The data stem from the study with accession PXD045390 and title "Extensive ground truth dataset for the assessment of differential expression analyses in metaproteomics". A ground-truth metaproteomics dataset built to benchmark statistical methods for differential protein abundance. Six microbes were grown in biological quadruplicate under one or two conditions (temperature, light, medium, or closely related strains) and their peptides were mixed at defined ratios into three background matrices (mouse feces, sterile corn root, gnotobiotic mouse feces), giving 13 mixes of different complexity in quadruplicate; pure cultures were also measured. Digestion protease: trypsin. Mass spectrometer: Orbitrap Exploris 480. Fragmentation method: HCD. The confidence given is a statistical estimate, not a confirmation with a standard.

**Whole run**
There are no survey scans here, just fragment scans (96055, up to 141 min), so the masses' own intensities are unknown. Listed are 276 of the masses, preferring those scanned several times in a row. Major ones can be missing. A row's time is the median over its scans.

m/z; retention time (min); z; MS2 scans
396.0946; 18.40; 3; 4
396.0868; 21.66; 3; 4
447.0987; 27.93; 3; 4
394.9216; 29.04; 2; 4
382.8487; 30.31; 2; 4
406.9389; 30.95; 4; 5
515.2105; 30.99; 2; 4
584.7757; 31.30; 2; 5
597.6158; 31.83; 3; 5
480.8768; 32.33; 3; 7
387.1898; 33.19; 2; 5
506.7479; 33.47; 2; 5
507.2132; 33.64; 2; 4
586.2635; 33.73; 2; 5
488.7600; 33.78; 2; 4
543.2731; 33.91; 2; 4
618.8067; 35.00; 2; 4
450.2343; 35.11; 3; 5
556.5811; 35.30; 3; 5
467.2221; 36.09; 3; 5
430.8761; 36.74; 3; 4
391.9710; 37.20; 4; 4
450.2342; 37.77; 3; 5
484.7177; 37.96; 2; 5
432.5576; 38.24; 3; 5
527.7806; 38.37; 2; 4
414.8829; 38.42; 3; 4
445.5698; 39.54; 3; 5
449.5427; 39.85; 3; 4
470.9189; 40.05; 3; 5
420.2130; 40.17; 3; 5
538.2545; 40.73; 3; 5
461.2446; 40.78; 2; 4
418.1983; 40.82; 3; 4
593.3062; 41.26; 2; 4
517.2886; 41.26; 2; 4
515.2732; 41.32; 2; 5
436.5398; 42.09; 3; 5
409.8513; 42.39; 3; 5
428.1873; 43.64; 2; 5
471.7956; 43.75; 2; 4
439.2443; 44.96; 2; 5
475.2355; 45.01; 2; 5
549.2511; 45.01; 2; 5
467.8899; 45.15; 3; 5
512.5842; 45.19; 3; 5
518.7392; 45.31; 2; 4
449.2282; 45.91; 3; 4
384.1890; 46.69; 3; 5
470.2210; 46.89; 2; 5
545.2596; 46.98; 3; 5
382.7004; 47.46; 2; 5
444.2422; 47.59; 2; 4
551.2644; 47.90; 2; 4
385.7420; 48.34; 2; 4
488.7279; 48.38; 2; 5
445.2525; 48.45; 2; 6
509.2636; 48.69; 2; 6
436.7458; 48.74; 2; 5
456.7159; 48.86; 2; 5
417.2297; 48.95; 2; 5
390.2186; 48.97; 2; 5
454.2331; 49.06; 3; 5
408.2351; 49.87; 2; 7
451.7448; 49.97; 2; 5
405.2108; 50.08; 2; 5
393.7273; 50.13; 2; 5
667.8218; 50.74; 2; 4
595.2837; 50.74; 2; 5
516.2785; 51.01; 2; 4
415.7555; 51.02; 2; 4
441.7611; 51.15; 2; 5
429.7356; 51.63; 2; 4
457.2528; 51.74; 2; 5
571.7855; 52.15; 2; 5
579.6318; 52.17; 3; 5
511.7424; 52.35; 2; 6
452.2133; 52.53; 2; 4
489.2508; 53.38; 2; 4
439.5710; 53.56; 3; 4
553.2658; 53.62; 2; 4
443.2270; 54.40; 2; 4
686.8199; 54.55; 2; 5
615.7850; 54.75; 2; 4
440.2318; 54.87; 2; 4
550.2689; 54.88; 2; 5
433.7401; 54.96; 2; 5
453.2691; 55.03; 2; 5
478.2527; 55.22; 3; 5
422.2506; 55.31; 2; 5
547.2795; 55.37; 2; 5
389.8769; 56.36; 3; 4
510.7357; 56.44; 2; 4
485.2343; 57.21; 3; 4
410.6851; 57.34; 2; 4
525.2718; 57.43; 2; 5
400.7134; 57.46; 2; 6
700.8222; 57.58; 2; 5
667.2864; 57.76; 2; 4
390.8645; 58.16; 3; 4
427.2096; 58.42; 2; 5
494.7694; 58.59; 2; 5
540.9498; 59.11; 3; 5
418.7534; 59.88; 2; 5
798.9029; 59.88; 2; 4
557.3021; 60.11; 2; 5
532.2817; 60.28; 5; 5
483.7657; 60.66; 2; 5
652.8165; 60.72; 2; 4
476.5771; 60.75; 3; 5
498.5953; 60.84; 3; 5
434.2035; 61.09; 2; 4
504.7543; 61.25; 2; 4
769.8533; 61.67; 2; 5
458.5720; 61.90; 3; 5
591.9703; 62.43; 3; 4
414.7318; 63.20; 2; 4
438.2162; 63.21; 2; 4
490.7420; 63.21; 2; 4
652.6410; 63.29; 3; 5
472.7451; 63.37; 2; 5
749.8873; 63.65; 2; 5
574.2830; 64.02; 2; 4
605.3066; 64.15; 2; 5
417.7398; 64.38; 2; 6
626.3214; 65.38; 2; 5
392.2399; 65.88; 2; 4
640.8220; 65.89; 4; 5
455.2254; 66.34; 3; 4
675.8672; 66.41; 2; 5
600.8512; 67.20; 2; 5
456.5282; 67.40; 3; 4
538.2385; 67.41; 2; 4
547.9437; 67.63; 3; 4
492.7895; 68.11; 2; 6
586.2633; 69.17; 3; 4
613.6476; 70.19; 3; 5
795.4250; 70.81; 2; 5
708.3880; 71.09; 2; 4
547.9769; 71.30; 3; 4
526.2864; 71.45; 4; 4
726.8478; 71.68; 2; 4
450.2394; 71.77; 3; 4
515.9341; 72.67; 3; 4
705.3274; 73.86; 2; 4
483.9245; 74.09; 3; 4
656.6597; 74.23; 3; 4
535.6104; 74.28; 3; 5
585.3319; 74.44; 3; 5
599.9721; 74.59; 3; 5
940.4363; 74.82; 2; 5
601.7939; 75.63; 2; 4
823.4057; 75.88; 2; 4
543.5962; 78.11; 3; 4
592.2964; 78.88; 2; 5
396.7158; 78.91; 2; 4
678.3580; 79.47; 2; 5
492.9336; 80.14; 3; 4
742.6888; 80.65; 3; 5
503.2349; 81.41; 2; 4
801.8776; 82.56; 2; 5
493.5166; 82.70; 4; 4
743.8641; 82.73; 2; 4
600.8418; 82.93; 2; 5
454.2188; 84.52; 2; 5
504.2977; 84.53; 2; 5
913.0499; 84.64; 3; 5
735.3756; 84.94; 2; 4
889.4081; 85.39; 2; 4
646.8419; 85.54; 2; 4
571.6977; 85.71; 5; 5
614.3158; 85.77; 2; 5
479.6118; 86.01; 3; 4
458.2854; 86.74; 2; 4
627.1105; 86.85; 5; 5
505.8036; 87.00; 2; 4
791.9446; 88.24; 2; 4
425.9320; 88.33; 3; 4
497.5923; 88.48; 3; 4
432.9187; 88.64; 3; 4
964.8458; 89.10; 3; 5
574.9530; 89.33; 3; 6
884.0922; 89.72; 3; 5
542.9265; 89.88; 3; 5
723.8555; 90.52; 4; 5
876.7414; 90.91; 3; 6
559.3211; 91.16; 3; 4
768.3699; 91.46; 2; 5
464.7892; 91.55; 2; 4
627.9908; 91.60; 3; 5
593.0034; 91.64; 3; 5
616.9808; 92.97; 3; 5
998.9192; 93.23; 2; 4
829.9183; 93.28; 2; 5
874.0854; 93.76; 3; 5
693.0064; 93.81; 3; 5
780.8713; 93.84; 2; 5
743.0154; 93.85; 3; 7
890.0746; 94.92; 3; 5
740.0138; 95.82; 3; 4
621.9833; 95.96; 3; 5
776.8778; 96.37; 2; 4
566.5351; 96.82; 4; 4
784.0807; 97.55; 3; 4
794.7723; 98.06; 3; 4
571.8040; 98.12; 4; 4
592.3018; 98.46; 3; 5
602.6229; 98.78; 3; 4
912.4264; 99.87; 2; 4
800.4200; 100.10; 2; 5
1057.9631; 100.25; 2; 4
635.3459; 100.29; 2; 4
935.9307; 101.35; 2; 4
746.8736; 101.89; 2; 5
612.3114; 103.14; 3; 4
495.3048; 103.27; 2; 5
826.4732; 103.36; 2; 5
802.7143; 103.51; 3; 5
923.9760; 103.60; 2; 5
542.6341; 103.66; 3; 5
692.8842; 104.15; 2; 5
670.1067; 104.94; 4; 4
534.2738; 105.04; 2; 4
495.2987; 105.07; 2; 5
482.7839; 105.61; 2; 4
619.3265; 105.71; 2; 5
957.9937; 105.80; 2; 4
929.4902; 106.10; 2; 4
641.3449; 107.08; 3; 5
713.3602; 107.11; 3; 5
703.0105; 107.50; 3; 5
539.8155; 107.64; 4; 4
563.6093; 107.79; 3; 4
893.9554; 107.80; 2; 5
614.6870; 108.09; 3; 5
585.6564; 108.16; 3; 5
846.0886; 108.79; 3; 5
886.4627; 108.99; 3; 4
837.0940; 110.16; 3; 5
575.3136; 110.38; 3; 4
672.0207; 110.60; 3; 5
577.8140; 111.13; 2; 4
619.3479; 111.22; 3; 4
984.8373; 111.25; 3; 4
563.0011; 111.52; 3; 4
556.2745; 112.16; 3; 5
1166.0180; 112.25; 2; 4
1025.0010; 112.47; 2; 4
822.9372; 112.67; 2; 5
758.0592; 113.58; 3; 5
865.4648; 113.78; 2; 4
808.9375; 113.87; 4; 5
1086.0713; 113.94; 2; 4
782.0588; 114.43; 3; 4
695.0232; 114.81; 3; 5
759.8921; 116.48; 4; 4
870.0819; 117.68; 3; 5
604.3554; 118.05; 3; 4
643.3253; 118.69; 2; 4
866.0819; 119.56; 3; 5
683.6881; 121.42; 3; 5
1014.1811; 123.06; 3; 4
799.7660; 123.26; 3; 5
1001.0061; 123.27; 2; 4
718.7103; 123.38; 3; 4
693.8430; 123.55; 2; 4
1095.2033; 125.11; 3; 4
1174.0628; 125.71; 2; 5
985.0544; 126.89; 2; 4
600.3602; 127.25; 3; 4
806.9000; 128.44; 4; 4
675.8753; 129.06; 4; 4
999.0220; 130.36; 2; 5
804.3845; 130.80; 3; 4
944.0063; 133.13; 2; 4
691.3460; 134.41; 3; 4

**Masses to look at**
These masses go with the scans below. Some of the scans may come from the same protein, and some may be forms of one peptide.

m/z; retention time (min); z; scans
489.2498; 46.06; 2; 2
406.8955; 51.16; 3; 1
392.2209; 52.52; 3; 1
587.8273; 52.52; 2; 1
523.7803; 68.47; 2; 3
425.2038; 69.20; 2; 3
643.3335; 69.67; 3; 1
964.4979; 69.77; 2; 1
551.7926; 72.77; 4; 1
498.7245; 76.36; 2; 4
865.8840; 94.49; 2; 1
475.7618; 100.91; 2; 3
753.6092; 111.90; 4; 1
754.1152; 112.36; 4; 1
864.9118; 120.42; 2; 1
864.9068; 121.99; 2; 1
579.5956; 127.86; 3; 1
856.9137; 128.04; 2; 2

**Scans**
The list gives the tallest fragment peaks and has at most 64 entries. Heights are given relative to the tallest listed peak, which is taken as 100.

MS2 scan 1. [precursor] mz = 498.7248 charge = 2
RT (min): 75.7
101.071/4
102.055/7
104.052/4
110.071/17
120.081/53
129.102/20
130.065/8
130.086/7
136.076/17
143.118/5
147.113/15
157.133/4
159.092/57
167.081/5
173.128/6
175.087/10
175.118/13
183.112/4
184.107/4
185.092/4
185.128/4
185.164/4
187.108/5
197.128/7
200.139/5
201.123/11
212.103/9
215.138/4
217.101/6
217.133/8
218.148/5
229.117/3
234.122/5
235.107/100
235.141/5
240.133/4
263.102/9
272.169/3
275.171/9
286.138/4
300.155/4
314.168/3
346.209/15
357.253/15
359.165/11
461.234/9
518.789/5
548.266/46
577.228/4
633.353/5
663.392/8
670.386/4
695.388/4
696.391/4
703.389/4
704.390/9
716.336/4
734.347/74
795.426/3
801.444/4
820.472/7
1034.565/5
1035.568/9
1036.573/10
Fragment annotation:
* 147.113 = y1 +K
* 218.148 = y2 +A
* 275.171 = y3 +G
* 346.209 = y4 +A
* 461.234 = y5 +D
* 548.266 = y6 +S
* 734.347 = y7 +W
* 263.102 = b2 +DF
* 129.102 = y1-H2O
* 130.086 = y1-NH3
* 200.139 = y2-H2O
* 201.123 = y2-NH3
* 716.336 = y7-H2O
* 359.165 = y7-NH3++
* 235.107 = a2
* 120.081 = immonium F
* 159.092 = immonium W
Peptide call: DFWSDAGAK
Chance of being right: 0.99
From: Extracellular solute-binding protein (RL0639, Q1MLM0, Rhizobium johnstonii)

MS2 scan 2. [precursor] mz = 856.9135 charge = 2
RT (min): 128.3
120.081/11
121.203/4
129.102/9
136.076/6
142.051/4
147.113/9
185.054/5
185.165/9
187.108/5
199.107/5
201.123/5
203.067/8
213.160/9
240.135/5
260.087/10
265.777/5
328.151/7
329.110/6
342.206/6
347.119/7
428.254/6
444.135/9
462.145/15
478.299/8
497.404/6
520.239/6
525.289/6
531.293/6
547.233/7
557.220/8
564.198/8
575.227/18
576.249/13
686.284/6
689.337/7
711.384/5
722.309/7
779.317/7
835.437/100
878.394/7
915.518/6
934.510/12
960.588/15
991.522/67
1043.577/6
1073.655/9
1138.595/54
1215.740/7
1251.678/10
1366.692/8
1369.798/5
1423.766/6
Fragment annotation:
* 147.113 = y1 +K
* 478.299 = y4 +AFL
* 835.437 = y7 +PME
* 934.510 = y8 +V
* 991.522 = y9 +G
* 1138.595 = y10 +F
* 1251.678 = y11 +L
* 1366.692 = y12 +D
* 203.067 = b2 +DS
* 347.119 = b4 +SG
* 462.145 = b5 +D
* 575.227 = b6 +L
* 722.309 = b7 +F
* 779.317 = b8 +G
* 878.394 = b9 +V
* 129.102 = y1-H2O
* 185.054 = b2-H2O
* 329.110 = b4-H2O
* 444.135 = b5-H2O
* 557.220 = b6-H2O
* 547.233 = a6
* 260.087 = int. SGD
* 576.249 = int. PMEAF
* 120.081 = immonium F
Peptide call: DSSGDLFGVPMEAFLK
Chance of being right: 0.99
From: Extracellular solute-binding protein (RL0639, Q1MLM0, Rhizobium johnstonii)

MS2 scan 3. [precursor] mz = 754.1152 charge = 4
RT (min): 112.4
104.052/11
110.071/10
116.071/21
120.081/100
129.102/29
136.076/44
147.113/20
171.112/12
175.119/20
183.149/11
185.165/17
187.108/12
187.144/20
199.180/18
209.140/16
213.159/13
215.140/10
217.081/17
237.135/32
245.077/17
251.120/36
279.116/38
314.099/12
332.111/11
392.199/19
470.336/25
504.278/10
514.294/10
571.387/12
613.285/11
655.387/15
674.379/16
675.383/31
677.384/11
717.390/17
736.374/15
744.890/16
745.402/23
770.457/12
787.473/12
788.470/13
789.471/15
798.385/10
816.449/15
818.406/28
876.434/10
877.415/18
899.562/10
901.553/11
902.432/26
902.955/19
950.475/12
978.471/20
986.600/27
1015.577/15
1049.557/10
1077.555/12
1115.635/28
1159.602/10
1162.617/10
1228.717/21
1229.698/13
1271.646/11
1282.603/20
Fragment annotation:
* 147.113 = y1 +K
* 877.415 = y7
* 978.471 = y8 +T
* 215.140 = b2 +TL
* 798.385 = b7
* 129.102 = y1-H2O
* 187.144 = a2
* 120.081 = immonium F
* 136.076 = immonium Y
Peptide call: TLKDQPDLKAPTYDDANFTSFADYFK isolated at M+2
Chance of being right: 0.55
From: Extracellular solute-binding protein (RL0639, Q1MLM0, Rhizobium johnstonii), if the peptide is right

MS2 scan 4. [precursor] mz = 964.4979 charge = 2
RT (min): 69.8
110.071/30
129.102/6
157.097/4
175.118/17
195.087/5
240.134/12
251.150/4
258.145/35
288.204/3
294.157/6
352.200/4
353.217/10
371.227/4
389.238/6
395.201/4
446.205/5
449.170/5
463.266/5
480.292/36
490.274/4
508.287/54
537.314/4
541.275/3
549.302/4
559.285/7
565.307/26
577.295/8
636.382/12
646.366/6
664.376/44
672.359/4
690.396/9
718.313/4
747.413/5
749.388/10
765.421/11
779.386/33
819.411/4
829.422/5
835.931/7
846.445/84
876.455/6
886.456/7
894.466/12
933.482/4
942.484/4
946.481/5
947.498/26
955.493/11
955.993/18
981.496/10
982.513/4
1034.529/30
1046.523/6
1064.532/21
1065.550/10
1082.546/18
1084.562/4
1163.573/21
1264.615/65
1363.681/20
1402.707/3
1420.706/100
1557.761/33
Fragment annotation:
* 175.118 = y1 +R
* 288.204 = y2 +I
* 749.388 = y6
* 846.445 = y7 +P
* 947.498 = y8 +T
* 1034.529 = y9 +S
* 1163.573 = y10 +E
* 1264.615 = y11 +T
* 1420.706 = y13 +GV
* 1557.761 = y14 +H
* 779.386 = y14++
* 835.931 = y15++ +L
* 886.456 = y16++ +T
* 157.097 = b2 +GV
* 258.145 = b3 +T
* 371.227 = b4 +L
* 508.287 = b5 +H
* 565.307 = b6 +G
* 664.376 = b7 +V
* 765.421 = b8 +T
* 894.466 = b9 +E
* 981.496 = b10 +S
* 1082.546 = b11 +T
* 1363.681 = b14 +PPS
* 829.422 = y7-NH3
* 240.134 = b3-H2O
* 353.217 = b4-H2O
* 490.274 = b5-H2O
* 646.366 = b7-H2O
* 747.413 = b8-H2O
* 876.455 = b9-H2O
* 1064.532 = b11-H2O
* 129.102 = a2
* 480.292 = a5
* 537.314 = a6
* 636.382 = a7
* 955.493 = prec-H2O++
* 195.087 = int. HG
* 251.150 = int. LH
* 294.157 = int. HGV
* 352.200 = int. TLH
* 395.201 = int. HGVT
* 110.071 = immonium H
* 955.993 = prec-H2O++ isotope
Peptide call: GVTLHGVTESTPPSNYIR
Chance of being right: 0.99
From: Extracellular solute-binding protein (RL0639, Q1MLM0, Rhizobium johnstonii)

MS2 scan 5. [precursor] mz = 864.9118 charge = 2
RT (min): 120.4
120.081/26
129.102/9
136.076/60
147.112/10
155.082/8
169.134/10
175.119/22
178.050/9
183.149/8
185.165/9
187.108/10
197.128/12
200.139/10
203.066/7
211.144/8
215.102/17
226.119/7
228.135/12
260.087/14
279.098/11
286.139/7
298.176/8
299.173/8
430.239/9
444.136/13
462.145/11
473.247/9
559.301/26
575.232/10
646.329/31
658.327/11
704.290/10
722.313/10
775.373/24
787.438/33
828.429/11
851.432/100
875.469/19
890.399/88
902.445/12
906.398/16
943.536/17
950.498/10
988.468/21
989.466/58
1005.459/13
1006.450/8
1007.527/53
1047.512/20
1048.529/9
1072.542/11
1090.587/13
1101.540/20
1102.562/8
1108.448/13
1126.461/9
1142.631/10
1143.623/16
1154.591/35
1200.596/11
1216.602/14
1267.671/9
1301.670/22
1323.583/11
Against scan 2, the neutral mass is about 16.00 Da heavier. The peaks in common include that scan's b2, b5, b6 and y1. Moved by the same mass: scan 2's y7 to 851.432, y8 to 950.498, y9 to 1007.527, y10 to 1154.591, y11 to 1267.671.
Fragment annotation:
* 147.112 = y1 +K
* 851.432 = y7
* 950.498 = y8 +V
* 1007.527 = y9 +G
* 1154.591 = y10 +F
* 1267.671 = y11 +L
* 203.066 = b2 +DS
* 462.145 = b5 +SGD
* 575.232 = b6 +L
* 129.102 = y1-H2O
* 787.438 = y7-CH4SO
* 1090.587 = y10-CH4SO
* 444.136 = b5-H2O
* 704.290 = b7-H2O
* 260.087 = int. SGD
* 286.139 = int. GDL
* 120.081 = immonium F
Peptide call: DSSGDLFGVPM(ox)EAFLK
Chance of being right: 0.90
From: Extracellular solute-binding protein (RL0639, Q1MLM0, Rhizobium johnstonii)

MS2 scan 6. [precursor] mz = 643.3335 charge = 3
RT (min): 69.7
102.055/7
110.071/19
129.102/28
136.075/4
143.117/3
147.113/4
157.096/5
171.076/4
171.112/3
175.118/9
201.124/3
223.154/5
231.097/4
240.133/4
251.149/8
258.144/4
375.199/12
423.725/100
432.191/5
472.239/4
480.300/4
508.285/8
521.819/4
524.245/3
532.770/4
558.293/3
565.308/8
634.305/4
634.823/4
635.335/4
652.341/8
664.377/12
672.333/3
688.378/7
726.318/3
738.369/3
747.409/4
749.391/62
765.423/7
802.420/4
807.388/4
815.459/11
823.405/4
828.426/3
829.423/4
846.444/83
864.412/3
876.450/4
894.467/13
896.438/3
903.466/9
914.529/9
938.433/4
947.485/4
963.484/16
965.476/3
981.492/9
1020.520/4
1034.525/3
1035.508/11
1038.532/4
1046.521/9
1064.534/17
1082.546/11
The same neutral mass as scan 4, at another charge and at about the same time. Recurring here: that scan's b9, b10, b11, y1, y6, y7, y8 and y9.
Fragment annotation:
* 175.118 = y1 +R
* 652.341 = y5
* 749.391 = y6 +P
* 375.199 = y6++
* 846.444 = y7 +P
* 423.725 = y7++
* 947.485 = y8 +T
* 1034.525 = y9 +S
* 157.096 = b2 +GV
* 258.144 = b3 +T
* 508.285 = b5 +LH
* 565.308 = b6 +G
* 664.377 = b7 +V
* 765.423 = b8 +T
* 894.467 = b9 +E
* 981.492 = b10 +S
* 1082.546 = b11 +T
* 828.426 = y7-H2O
* 829.423 = y7-NH3
* 240.133 = b3-H2O
* 747.409 = b8-H2O
* 876.450 = b9-H2O
* 963.484 = b10-H2O
* 1064.534 = b11-H2O
* 532.770 = b11-H2O++
* 129.102 = a2
* 201.124 = int. VT
* 223.154 = int. LH-CO
* 231.097 = int. TE
* 251.149 = int. LH
* 672.333 = int. PPSNYI
* 102.055 = immonium E
* 110.071 = immonium H
* 136.075 = immonium Y
Peptide call: GVTLHGVTESTPPSNYIR
Chance of being right: 0.99
From: Extracellular solute-binding protein (RL0639, Q1MLM0, Rhizobium johnstonii)
Another precursor seems to contribute: HM(ox)GLVGDHYTNPMTLAR/3 at m/z 643.64, with y6 688.378, b7 726.318, y7 802.420, y8 903.466

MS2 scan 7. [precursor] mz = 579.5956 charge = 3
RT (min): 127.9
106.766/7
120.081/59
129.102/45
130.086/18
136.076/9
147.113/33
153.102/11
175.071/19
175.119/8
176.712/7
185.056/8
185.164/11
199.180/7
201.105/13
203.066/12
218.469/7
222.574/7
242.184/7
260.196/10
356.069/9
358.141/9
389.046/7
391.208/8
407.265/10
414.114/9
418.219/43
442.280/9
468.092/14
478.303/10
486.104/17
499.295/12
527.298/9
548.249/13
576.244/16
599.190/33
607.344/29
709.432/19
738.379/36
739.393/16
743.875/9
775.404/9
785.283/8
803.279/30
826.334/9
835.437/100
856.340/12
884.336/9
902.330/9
Compared with scan 2, the neutral mass is about 23.95 Da heavier. Shared peaks include that scan's b2, y1, y4 and y7. Moved by the same mass: scan 2's b5 to 486.104, b6 to 599.190, b8 to 803.279.
Fragment annotation:
* 147.113 = y1 +K
* 260.196 = y2 +L
* 407.265 = y3 +F
* 478.303 = y4 +A
* 607.344 = y5 +E
* 738.379 = y6 +M
* 835.437 = y7 +P
* 418.219 = y7++
* 203.066 = b2 +DS
* 486.104 = b5 +SGD(al)
* 599.190 = b6 +L
* 803.279 = b8 +FG
* 129.102 = y1-H2O
* 130.086 = y1-NH3
* 242.184 = y2-H2O
* 185.056 = b2-H2O
* 468.092 = b5-H2O
* 884.336 = b9-H2O
* 175.071 = a2
* 358.141 = int. PME
* 576.244 = int. PMEAF
* 120.081 = immonium F
Peptide call: DSSGDLFGVPMEAFLK plus an aluminium ion in place of three protons (+23.958 Da), site not determined
Chance of being right: 0.90
From: Extracellular solute-binding protein (RL0639, Q1MLM0, Rhizobium johnstonii)

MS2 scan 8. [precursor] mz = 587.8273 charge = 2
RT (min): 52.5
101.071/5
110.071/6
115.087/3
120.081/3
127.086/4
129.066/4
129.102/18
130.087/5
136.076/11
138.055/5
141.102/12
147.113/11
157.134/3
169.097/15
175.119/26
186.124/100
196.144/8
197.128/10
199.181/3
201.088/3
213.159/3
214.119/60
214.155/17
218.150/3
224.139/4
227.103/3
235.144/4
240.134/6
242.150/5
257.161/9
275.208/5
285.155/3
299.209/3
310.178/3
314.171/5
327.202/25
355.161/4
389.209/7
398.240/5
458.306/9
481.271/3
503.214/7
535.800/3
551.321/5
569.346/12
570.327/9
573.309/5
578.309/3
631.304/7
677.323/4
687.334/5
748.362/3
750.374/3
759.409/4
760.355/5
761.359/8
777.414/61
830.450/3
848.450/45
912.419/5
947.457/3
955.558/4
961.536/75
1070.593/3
Fragment annotation:
* 147.113 = y1 +K
* 275.208 = y2 +K
* 551.321 = y4 +FE
* 777.414 = y6 +PE
* 389.209 = y6++
* 848.450 = y7 +A
* 961.536 = y8 +L
* 481.271 = y8++
* 214.119 = b2 +NV
* 327.202 = b3 +L
* 398.240 = b4 +A
* 129.102 = y1-H2O
* 130.087 = y1-NH3
* 759.409 = y6-H2O
* 310.178 = b3-NH3
* 186.124 = a2
* 299.209 = a3
* 141.102 = int. AP-CO
* 169.097 = int. AP
* 213.159 = int. VL
* 227.103 = int. PE
* 503.214 = int. PEFE
* 631.304 = int. PEFEK
* 120.081 = immonium F
Peptide call: NVLAPEFEKK
Chance of being right: 0.99
From: Extracellular solute-binding protein (RL0639, Q1MLM0, Rhizobium johnstonii)

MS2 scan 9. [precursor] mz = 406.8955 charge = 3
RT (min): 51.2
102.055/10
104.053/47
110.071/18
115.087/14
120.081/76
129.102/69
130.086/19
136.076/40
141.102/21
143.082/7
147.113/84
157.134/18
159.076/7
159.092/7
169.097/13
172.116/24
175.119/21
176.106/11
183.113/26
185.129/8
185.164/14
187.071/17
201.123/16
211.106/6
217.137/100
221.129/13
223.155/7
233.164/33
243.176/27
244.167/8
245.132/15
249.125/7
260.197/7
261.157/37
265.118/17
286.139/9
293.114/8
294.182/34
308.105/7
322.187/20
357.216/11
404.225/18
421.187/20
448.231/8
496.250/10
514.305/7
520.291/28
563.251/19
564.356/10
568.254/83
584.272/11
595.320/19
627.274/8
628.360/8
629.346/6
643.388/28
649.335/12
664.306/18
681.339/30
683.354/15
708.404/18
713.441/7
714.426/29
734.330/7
Fragment annotation:
* 147.113 = y1 +K
* 260.197 = y2 +I
* 243.176 = y4++ +PK
* 357.216 = b3 +KDL
* 734.330 = b6 +FDD
* 129.102 = y1-H2O
* 130.086 = y1-NH3
* 120.081 = immonium F
Peptide call: KDLFDDPKIK
Chance of being right: 0.90
From: Extracellular solute-binding protein (RL0639, Q1MLM0, Rhizobium johnstonii)
Another precursor seems to contribute: EVGEVLVDHPK/3 at m/z 407.89, with y2 244.167, b3 286.139, y4 496.250, y5 595.320, y6 708.404

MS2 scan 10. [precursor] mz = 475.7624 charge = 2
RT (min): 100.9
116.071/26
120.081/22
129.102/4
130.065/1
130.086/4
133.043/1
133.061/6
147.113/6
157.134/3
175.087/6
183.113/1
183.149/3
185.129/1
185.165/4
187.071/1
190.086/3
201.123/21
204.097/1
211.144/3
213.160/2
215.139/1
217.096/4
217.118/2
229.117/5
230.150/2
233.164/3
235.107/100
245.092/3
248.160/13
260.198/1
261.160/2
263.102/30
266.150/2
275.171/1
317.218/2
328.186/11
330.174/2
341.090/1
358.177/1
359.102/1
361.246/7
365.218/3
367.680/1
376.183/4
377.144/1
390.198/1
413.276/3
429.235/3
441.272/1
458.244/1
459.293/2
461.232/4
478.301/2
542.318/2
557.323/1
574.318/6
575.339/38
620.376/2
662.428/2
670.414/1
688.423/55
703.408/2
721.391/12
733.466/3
Fragment annotation:
* 147.113 = y1 +K
* 248.160 = y2 +T
* 361.246 = y3 +I
* 575.339 = y5 +VD
* 688.423 = y6 +L
* 263.102 = b2 +DF
* 376.183 = b3 +L
* 129.102 = y1-H2O
* 130.086 = y1-NH3
* 230.150 = y2-H2O
* 557.323 = y5-H2O
* 670.414 = y6-H2O
* 245.092 = b2-H2O
* 358.177 = b3-H2O
* 235.107 = a2
* 185.165 = int. LV-CO
* 201.123 = int. DI-CO
* 213.160 = int. LV
* 215.139 = int. IT
* 229.117 = int. DI
* 233.164 = int. FL-CO
* 261.160 = int. FL
* 328.186 = int. LVD
* 429.235 = int. VDIT
* 441.272 = int. LVDI
* 120.081 = immonium F
Peptide call: DFLVDITK
Chance of being right: 0.98
From: Extracellular solute-binding protein (RL0639, Q1MLM0, Rhizobium johnstonii)

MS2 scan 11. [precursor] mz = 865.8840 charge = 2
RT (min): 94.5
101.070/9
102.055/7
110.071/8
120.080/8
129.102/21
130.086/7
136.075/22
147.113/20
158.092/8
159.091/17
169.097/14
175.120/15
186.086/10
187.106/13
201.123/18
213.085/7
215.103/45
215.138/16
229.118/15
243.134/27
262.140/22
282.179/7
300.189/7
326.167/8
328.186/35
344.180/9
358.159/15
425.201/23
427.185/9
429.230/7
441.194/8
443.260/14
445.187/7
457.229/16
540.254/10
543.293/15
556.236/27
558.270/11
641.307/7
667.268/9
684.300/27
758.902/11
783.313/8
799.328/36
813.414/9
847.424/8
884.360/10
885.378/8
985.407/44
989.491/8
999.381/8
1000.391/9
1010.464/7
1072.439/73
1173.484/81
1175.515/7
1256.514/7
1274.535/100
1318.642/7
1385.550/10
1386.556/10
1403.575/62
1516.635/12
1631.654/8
Fragment annotation:
* 147.113 = y1 +K
* 262.140 = y2 +D
* 425.201 = y3 +Y
* 556.236 = y4 +M
* 684.300 = y5 +Q
* 799.328 = y6 +D
* 985.407 = y7 +W
* 1072.439 = y8 +S
* 1173.484 = y9 +T
* 1274.535 = y10 +T
* 1403.575 = y11 +E
* 215.103 = b2 +VD
* 328.186 = b3 +I
* 457.229 = b4 +E
* 558.270 = b5 +T
* 1175.515 = b10
* 129.102 = y1-H2O
* 130.086 = y1-NH3
* 667.268 = y5-NH3
* 1256.514 = y10-H2O
* 1385.550 = y11-H2O
* 1386.556 = y11-NH3
* 641.307 = b6-H2O
* 187.106 = a2
* 300.189 = a3
* 201.123 = int. DI-CO
* 215.138 = int. IE-CO
* 229.118 = int. DI
* 243.134 = int. IE
* 344.180 = int. IET
* 358.159 = int. DIE
* 101.070 = immonium Q
* 102.055 = immonium E
* 136.075 = immonium Y
* 159.091 = immonium W
Peptide call: VDIETTSWDQMYDK
Chance of being right: 0.99
From: Extracellular solute-binding protein (RL0639, Q1MLM0, Rhizobium johnstonii)

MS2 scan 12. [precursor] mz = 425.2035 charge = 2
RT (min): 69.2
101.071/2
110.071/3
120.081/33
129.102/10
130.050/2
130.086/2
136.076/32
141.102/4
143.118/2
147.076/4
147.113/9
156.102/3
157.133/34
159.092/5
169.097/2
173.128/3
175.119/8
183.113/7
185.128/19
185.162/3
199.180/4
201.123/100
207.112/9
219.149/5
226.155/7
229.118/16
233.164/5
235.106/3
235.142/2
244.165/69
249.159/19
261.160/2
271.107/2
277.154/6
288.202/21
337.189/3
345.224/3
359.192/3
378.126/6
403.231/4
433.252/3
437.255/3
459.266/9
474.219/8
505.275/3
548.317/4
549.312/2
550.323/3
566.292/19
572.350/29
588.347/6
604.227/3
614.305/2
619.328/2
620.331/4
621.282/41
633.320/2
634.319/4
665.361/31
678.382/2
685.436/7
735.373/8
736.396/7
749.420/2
Fragment annotation:
* 147.113 = y1 +K
* 244.165 = y2 +P
* 359.192 = y3 +D
* 474.219 = y4 +D
* 621.282 = y5 +F
* 229.118 = b2 +DL
* 129.102 = y1-H2O
* 130.086 = y1-NH3
* 226.155 = y2-H2O
* 201.123 = a2
* 233.164 = int. LF-CO
* 261.160 = int. LF
* 120.081 = immonium F
Peptide call: DLFDDPK
Chance of being right: 0.99
From: Extracellular solute-binding protein (RL0639, Q1MLM0, Rhizobium johnstonii)

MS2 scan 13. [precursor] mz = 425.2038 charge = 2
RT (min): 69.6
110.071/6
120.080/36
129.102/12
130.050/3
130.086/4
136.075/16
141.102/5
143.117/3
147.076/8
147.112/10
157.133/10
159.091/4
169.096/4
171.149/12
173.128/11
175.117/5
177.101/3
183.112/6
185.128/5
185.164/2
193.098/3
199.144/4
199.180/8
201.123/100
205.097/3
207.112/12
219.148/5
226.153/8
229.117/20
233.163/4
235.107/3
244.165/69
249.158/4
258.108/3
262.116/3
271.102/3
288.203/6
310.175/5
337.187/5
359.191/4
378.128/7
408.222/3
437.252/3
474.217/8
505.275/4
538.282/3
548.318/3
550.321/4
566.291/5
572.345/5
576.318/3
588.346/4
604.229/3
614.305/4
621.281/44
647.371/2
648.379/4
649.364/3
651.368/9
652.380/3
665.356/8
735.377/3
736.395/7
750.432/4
The same precursor as scan 12 and at about the same time. The peaks in common include scan 12's b2, y1, y2, y3, y4 and y5.
Fragment annotation:
* 147.112 = y1 +K
* 244.165 = y2 +P
* 359.191 = y3 +D
* 474.217 = y4 +D
* 621.281 = y5 +F
* 229.117 = b2 +DL
* 129.102 = y1-H2O
* 130.086 = y1-NH3
* 226.153 = y2-H2O
* 201.123 = a2
* 378.128 = int. FDD
* 120.080 = immonium F
Peptide call: DLFDDPK
Chance of being right: 0.99
From: Extracellular solute-binding protein (RL0639, Q1MLM0, Rhizobium johnstonii)

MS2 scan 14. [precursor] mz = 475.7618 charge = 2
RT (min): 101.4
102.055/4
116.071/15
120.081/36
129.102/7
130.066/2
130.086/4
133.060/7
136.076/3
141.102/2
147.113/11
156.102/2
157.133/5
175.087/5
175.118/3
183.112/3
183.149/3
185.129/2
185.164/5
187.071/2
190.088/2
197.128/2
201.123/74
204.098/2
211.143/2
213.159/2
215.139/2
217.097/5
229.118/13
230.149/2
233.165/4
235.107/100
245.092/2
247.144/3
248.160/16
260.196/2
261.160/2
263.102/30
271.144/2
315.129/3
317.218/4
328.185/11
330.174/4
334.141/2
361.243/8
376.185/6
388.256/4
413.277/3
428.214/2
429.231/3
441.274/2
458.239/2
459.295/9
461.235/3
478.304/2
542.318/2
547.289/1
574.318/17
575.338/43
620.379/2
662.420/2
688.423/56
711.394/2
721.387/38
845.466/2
The same precursor as scan 10 and at about the same time. Shared peaks include that scan's b2, b3, y1, y2, y3, y5 and y6.
Fragment annotation:
* 147.113 = y1 +K
* 248.160 = y2 +T
* 361.243 = y3 +I
* 575.338 = y5 +VD
* 688.423 = y6 +L
* 263.102 = b2 +DF
* 376.185 = b3 +L
* 129.102 = y1-H2O
* 130.086 = y1-NH3
* 230.149 = y2-H2O
* 245.092 = b2-H2O
* 235.107 = a2
* 185.164 = int. LV-CO
* 197.128 = int. IT-H2O
* 213.159 = int. LV
* 215.139 = int. IT
* 233.165 = int. FL-CO
* 261.160 = int. FL
* 328.185 = int. LVD
* 429.231 = int. VDIT
* 120.081 = immonium F
Peptide call: DFLVDITK
Chance of being right: 0.95
From: Extracellular solute-binding protein (RL0639, Q1MLM0, Rhizobium johnstonii)
Another precursor seems to contribute: DLFDAAGLK/2 at m/z 475.25, with b2 229.118, y2 260.196, y3 317.218, y4 388.256, y6 574.318, y7 721.387

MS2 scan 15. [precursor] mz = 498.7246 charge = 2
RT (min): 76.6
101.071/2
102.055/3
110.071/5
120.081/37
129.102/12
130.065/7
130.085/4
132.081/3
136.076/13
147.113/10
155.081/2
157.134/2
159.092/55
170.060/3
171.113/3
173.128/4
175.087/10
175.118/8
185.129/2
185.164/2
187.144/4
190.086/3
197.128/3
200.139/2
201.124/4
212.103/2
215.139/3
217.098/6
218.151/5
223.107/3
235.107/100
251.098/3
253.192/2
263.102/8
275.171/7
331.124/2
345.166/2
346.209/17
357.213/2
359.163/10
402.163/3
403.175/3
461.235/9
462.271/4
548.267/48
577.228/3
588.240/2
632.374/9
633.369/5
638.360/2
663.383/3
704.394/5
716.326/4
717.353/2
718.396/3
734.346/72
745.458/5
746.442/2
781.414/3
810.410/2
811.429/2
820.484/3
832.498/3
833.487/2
The same precursor as scan 1. Recurring here: that scan's b2, y1, y2, y3, y4, y5, y6 and y7.
Fragment annotation:
* 147.113 = y1 +K
* 218.151 = y2 +A
* 275.171 = y3 +G
* 346.209 = y4 +A
* 461.235 = y5 +D
* 548.267 = y6 +S
* 734.346 = y7 +W
* 263.102 = b2 +DF
* 129.102 = y1-H2O
* 130.085 = y1-NH3
* 200.139 = y2-H2O
* 201.124 = y2-NH3
* 359.163 = y7-NH3++
* 235.107 = a2
* 331.124 = int. SDAG
* 120.081 = immonium F
* 159.092 = immonium W
Peptide call: DFWSDAGAK
Chance of being right: 0.99
From: Extracellular solute-binding protein (RL0639, Q1MLM0, Rhizobium johnstonii)

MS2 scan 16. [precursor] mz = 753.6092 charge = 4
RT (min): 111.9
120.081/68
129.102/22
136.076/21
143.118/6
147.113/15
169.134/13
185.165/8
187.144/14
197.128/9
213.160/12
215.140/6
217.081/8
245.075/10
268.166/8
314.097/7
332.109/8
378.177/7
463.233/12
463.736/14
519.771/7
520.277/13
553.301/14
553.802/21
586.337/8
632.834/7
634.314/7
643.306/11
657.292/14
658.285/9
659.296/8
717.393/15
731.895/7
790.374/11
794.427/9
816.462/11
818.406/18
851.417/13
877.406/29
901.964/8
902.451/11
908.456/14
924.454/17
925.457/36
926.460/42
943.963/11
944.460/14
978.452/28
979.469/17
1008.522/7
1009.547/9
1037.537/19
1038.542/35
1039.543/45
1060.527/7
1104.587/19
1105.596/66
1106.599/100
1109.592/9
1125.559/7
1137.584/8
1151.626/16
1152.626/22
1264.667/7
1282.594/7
Fragment annotation:
* 147.113 = y1 +K
* 643.306 = y5
* 790.374 = y6 +F
* 877.406 = y7 +S
* 978.452 = y8 +T
* 215.140 = b2 +TL
* 851.417 = b15++
* 943.963 = b17++ +AN
* 129.102 = y1-H2O
* 197.128 = b2-H2O
* 187.144 = a2
* 120.081 = immonium F
* 136.076 = immonium Y
* 944.460 = b17++ isotope
Peptide call: TLKDQPDLKAPTYDDANFTSFADYFK
Chance of being right: 0.90
From: Extracellular solute-binding protein (RL0639, Q1MLM0, Rhizobium johnstonii)
Another precursor seems to contribute: NRAEDAPIGLIPVDSLYSPVK/3 at m/z 752.07, with b6 657.292, b9 924.454, b10 1037.537, y10 1104.587

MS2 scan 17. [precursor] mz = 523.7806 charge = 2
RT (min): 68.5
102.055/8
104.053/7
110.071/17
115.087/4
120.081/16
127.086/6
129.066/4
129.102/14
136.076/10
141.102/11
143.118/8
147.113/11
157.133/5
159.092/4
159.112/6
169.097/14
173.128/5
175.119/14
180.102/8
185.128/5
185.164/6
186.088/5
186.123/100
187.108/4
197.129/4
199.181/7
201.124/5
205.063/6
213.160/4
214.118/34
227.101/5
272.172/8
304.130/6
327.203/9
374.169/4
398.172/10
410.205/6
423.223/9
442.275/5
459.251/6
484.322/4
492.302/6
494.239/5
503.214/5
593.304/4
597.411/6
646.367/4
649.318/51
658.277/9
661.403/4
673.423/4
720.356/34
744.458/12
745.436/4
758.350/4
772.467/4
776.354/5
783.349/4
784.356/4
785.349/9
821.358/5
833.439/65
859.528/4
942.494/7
Relative to scan 8, this peptide measures about 128.09 Da lighter. Recurring here: that scan's b2, b3 and y1. Moved by the same mass: scan 8's y4 to 423.223 (y3 here), y6 to 649.318 (y5 here), y7 to 720.356 (y6 here), y8 to 833.439 (y7 here).
Fragment annotation:
* 147.113 = y1 +K
* 423.223 = y3 +FE
* 649.318 = y5 +PE
* 720.356 = y6 +A
* 833.439 = y7 +L
* 214.118 = b2 +NV
* 327.203 = b3 +L
* 129.102 = y1-H2O
* 186.123 = a2
* 141.102 = int. AP-CO
* 157.133 = int. LA-CO
* 169.097 = int. AP
* 185.128 = int. LA
* 185.164 = int. VL-CO
* 213.160 = int. VL
* 227.101 = int. PE
* 374.169 = int. PEF
* 503.214 = int. PEFE
* 102.055 = immonium E
* 120.081 = immonium F
Peptide call: NVLAPEFEK
Chance of being right: 0.99
From: Extracellular solute-binding protein (RL0639, Q1MLM0, Rhizobium johnstonii)

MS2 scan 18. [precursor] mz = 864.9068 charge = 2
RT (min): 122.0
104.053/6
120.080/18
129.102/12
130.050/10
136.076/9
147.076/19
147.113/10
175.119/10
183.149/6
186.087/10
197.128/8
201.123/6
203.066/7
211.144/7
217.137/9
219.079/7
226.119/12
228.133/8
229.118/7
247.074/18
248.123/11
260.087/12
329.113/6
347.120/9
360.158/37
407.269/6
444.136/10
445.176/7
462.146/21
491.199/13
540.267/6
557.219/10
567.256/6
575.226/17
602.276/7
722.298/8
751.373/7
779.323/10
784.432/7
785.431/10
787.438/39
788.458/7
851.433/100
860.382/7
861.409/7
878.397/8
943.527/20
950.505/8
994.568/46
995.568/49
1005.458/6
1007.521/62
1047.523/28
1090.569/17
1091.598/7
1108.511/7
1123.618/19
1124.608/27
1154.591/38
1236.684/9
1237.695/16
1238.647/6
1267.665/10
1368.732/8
The same precursor as scan 5, but 2 min later. Recurring here: scan 5's b5, b6, y1, y7, y8, y9, y10 and y11.
Fragment annotation:
* 147.113 = y1 +K
* 407.269 = y3 +FL
* 851.433 = y7
* 950.505 = y8 +V
* 1007.521 = y9 +G
* 1154.591 = y10 +F
* 1267.665 = y11 +L
* 203.066 = b2 +DS
* 347.120 = b4 +SG
* 462.146 = b5 +D
* 575.226 = b6 +L
* 722.298 = b7 +F
* 779.323 = b8 +G
* 878.397 = b9 +V
* 129.102 = y1-H2O
* 787.438 = y7-CH4SO
* 943.527 = y9-CH4SO
* 329.113 = b4-H2O
* 444.136 = b5-H2O
* 557.219 = b6-H2O
* 860.382 = b9-H2O
* 260.087 = int. SGD
* 445.176 = int. PM(ox)EA
* 104.053 = immonium M
* 120.080 = immonium F
Peptide call: DSSGDLFGVPM(ox)EAFLK
Chance of being right: 0.98
From: Extracellular solute-binding protein (RL0639, Q1MLM0, Rhizobium johnstonii)

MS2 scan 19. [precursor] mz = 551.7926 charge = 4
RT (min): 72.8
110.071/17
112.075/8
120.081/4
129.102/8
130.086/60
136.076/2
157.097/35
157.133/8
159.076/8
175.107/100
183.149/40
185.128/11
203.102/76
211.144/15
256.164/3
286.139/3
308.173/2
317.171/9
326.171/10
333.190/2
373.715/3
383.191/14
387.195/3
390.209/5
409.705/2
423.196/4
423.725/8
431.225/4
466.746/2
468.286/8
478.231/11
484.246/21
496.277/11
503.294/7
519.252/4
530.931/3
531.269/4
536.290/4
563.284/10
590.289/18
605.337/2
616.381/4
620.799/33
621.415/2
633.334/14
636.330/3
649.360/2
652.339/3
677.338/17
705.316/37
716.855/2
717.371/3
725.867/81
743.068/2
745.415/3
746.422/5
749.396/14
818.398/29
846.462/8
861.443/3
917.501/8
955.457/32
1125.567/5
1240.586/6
Fragment annotation:
* 652.339 = y5
* 749.396 = y6 +P
* 846.462 = y7 +P
* 423.725 = y7++
* 333.190 = b3 +FKG
* 110.071 = immonium H
* 120.081 = immonium F
* 136.076 = immonium Y
Peptide call: FKGVTLHGVTESTPPSNYIR isolated at M+1
Chance of being right: 0.40
From: Extracellular solute-binding protein (RL0639, Q1MLM0, Rhizobium johnstonii), if the peptide is right

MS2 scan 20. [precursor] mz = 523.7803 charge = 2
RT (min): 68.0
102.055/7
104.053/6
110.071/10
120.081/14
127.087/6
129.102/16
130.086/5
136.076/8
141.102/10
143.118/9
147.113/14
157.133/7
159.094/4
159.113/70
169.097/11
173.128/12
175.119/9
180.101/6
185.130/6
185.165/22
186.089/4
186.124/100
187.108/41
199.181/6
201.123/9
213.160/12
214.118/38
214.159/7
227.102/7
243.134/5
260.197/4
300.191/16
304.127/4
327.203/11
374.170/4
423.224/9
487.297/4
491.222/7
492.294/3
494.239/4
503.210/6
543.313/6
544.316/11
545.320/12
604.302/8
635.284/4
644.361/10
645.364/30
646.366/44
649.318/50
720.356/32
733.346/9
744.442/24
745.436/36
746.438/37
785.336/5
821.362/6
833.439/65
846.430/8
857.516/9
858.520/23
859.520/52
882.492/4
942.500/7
Same precursor as scan 17 and at about the same time. Recurring here: that scan's b2, b3, y1, y3, y5, y6 and y7.
Fragment annotation:
* 147.113 = y1 +K
* 423.224 = y3 +FE
* 649.318 = y5 +PE
* 720.356 = y6 +A
* 833.439 = y7 +L
* 214.118 = b2 +NV
* 327.203 = b3 +L
* 129.102 = y1-H2O
* 130.086 = y1-NH3
* 186.124 = a2
* 374.170 = int. PEF
* 503.210 = int. PEFE
* 102.055 = immonium E
* 120.081 = immonium F
Peptide call: NVLAPEFEK
Chance of being right: 0.99
From: Extracellular solute-binding protein (RL0639, Q1MLM0, Rhizobium johnstonii)

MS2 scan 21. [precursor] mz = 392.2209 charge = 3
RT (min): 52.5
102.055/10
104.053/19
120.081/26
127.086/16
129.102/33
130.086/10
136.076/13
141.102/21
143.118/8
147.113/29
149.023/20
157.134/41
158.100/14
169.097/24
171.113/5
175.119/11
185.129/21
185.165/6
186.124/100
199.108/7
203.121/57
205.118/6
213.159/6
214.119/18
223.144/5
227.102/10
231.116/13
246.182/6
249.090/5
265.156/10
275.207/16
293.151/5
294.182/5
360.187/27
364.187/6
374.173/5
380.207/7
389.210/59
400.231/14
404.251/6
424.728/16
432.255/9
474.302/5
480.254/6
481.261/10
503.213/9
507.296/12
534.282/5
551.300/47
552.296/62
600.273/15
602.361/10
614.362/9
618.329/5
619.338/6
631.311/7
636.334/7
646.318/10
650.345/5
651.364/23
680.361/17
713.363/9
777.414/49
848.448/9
The same neutral mass as scan 8, in a different charge state and at about the same time. The peaks in common include scan 8's b2, y1, y2, y6, y6++ and y7.
Fragment annotation:
* 147.113 = y1 +K
* 275.207 = y2 +K
* 404.251 = y3 +E
* 680.361 = y5 +EF
* 777.414 = y6 +P
* 389.210 = y6++
* 848.448 = y7 +A
* 424.728 = y7++
* 214.119 = b2 +NV
* 129.102 = y1-H2O
* 130.086 = y1-NH3
* 380.207 = y6-H2O++
* 186.124 = a2
* 374.173 = int. PEF
* 503.213 = int. PEFE
* 631.311 = int. PEFEK
* 102.055 = immonium E
* 120.081 = immonium F
Peptide call: NVLAPEFEKK
Chance of being right: 0.99
From: Extracellular solute-binding protein (RL0639, Q1MLM0, Rhizobium johnstonii)

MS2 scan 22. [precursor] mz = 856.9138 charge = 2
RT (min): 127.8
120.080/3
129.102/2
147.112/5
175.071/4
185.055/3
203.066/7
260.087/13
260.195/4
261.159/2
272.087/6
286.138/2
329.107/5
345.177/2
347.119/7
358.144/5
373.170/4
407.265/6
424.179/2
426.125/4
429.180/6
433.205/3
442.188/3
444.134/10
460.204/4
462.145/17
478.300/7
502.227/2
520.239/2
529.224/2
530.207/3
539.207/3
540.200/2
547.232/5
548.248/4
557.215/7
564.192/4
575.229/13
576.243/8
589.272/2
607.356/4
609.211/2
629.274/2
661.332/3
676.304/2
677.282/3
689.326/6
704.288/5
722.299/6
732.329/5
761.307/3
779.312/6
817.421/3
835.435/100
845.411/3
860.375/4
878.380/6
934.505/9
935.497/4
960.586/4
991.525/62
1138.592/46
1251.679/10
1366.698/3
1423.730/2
The same precursor as scan 2 and at about the same time. Shared peaks include scan 2's y1, y4, y7, y8, y9, y10, y11 and y12.
Fragment annotation:
* 147.112 = y1 +K
* 260.195 = y2 +L
* 407.265 = y3 +F
* 478.300 = y4 +A
* 835.435 = y7 +PME
* 934.505 = y8 +V
* 991.525 = y9 +G
* 1138.592 = y10 +F
* 1251.679 = y11 +L
* 1366.698 = y12 +D
* 1423.730 = y13 +G
* 203.066 = b2 +DS
* 347.119 = b4 +SG
* 462.145 = b5 +D
* 575.229 = b6 +L
* 722.299 = b7 +F
* 779.312 = b8 +G
* 878.380 = b9 +V
* 129.102 = y1-H2O
* 817.421 = y7-H2O
* 185.055 = b2-H2O
* 272.087 = b3-H2O
* 329.107 = b4-H2O
* 444.134 = b5-H2O
* 557.215 = b6-H2O
* 704.288 = b7-H2O
* 761.307 = b8-H2O
* 860.375 = b9-H2O
* 175.071 = a2
* 547.232 = a6
* 260.087 = int. SGD
* 261.159 = int. LF
* 286.138 = int. GDL
* 358.144 = int. PME
* 373.170 = int. SGDL
* 429.180 = int. PMEA
* 433.205 = int. GDLF
* 576.243 = int. PMEAF
* 689.326 = int. PMEAFL
* 120.080 = immonium F
Peptide call: DSSGDLFGVPMEAFLK
Chance of being right: 0.99
From: Extracellular solute-binding protein (RL0639, Q1MLM0, Rhizobium johnstonii)

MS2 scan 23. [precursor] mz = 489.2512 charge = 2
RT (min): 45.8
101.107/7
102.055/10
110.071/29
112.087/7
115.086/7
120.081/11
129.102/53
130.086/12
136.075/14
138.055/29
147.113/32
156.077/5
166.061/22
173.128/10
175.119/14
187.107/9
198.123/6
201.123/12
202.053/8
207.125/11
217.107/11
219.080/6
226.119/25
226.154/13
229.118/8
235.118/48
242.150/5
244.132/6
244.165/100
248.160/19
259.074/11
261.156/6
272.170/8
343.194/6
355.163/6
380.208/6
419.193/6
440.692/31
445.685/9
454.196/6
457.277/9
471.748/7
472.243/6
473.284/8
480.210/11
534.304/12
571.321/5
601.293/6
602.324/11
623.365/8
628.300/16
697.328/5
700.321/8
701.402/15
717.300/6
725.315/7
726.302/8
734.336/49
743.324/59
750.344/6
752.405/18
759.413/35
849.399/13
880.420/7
Fragment annotation:
* 147.113 = y1 +K
* 244.165 = y2 +P
* 849.399 = y7
* 244.132 = b2 +KD
* 734.336 = b6
* 129.102 = y1-H2O
* 130.086 = y1-NH3
* 226.154 = y2-H2O
* 226.119 = b2-H2O
* 601.293 = b5-H2O
* 101.107 = a1
* 120.081 = immonium F
Peptide call: KDLFDDPK
Chance of being right: 0.99
From: Extracellular solute-binding protein (RL0639, Q1MLM0, Rhizobium johnstonii)

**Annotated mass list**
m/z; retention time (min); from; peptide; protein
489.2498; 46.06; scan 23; KDLFDDPK; Extracellular solute-binding protein (Q1MLM0)
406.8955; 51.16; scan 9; KDLFDDPKIK; Extracellular solute-binding protein (Q1MLM0)
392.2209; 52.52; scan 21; NVLAPEFEKK; Extracellular solute-binding protein (Q1MLM0)
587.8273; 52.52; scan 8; NVLAPEFEKK; Extracellular solute-binding protein (Q1MLM0)
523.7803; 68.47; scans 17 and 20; NVLAPEFEK; Extracellular solute-binding protein (Q1MLM0)
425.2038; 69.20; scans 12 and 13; DLFDDPK; Extracellular solute-binding protein (Q1MLM0)
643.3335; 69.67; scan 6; GVTLHGVTESTPPSNYIR; Extracellular solute-binding protein (Q1MLM0)
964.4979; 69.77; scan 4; GVTLHGVTESTPPSNYIR; Extracellular solute-binding protein (Q1MLM0)
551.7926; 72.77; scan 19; FKGVTLHGVTESTPPSNYIR isolated at M+1 (only a guess); Extracellular solute-binding protein (Q1MLM0), if the peptide is right
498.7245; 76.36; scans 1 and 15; DFWSDAGAK; Extracellular solute-binding protein (Q1MLM0)
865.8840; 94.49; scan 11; VDIETTSWDQMYDK; Extracellular solute-binding protein (Q1MLM0)
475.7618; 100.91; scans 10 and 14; DFLVDITK; Extracellular solute-binding protein (Q1MLM0)
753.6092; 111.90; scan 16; TLKDQPDLKAPTYDDANFTSFADYFK; Extracellular solute-binding protein (Q1MLM0)
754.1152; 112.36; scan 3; TLKDQPDLKAPTYDDANFTSFADYFK isolated at M+2 (uncertain); Extracellular solute-binding protein (Q1MLM0), if the peptide is right
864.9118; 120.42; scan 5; DSSGDLFGVPM(ox)EAFLK; Extracellular solute-binding protein (Q1MLM0)
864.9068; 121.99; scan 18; DSSGDLFGVPM(ox)EAFLK; Extracellular solute-binding protein (Q1MLM0)
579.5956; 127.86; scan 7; DSSGDLFGVPMEAFLK, carrying an aluminium ion in place of three protons (+23.958 Da) at an undetermined site; Extracellular solute-binding protein (Q1MLM0)
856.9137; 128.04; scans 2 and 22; DSSGDLFGVPMEAFLK; Extracellular solute-binding protein (Q1MLM0)

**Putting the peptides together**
- Scans 1, 2, 4, 5, 6, 7, 8, 9, 10, 11, 12, 13, 14, 15, 16, 17, 18, 20, 21, 22 and 23: 11 peptides of Extracellular solute-binding protein (RL0639, Q1MLM0, Rhizobium johnstonii). These scans cover residues 31-39, 42-69, 74-87, 116-165 and 171-180 of its 482 residues. Scans 3 and 19 may belong here too.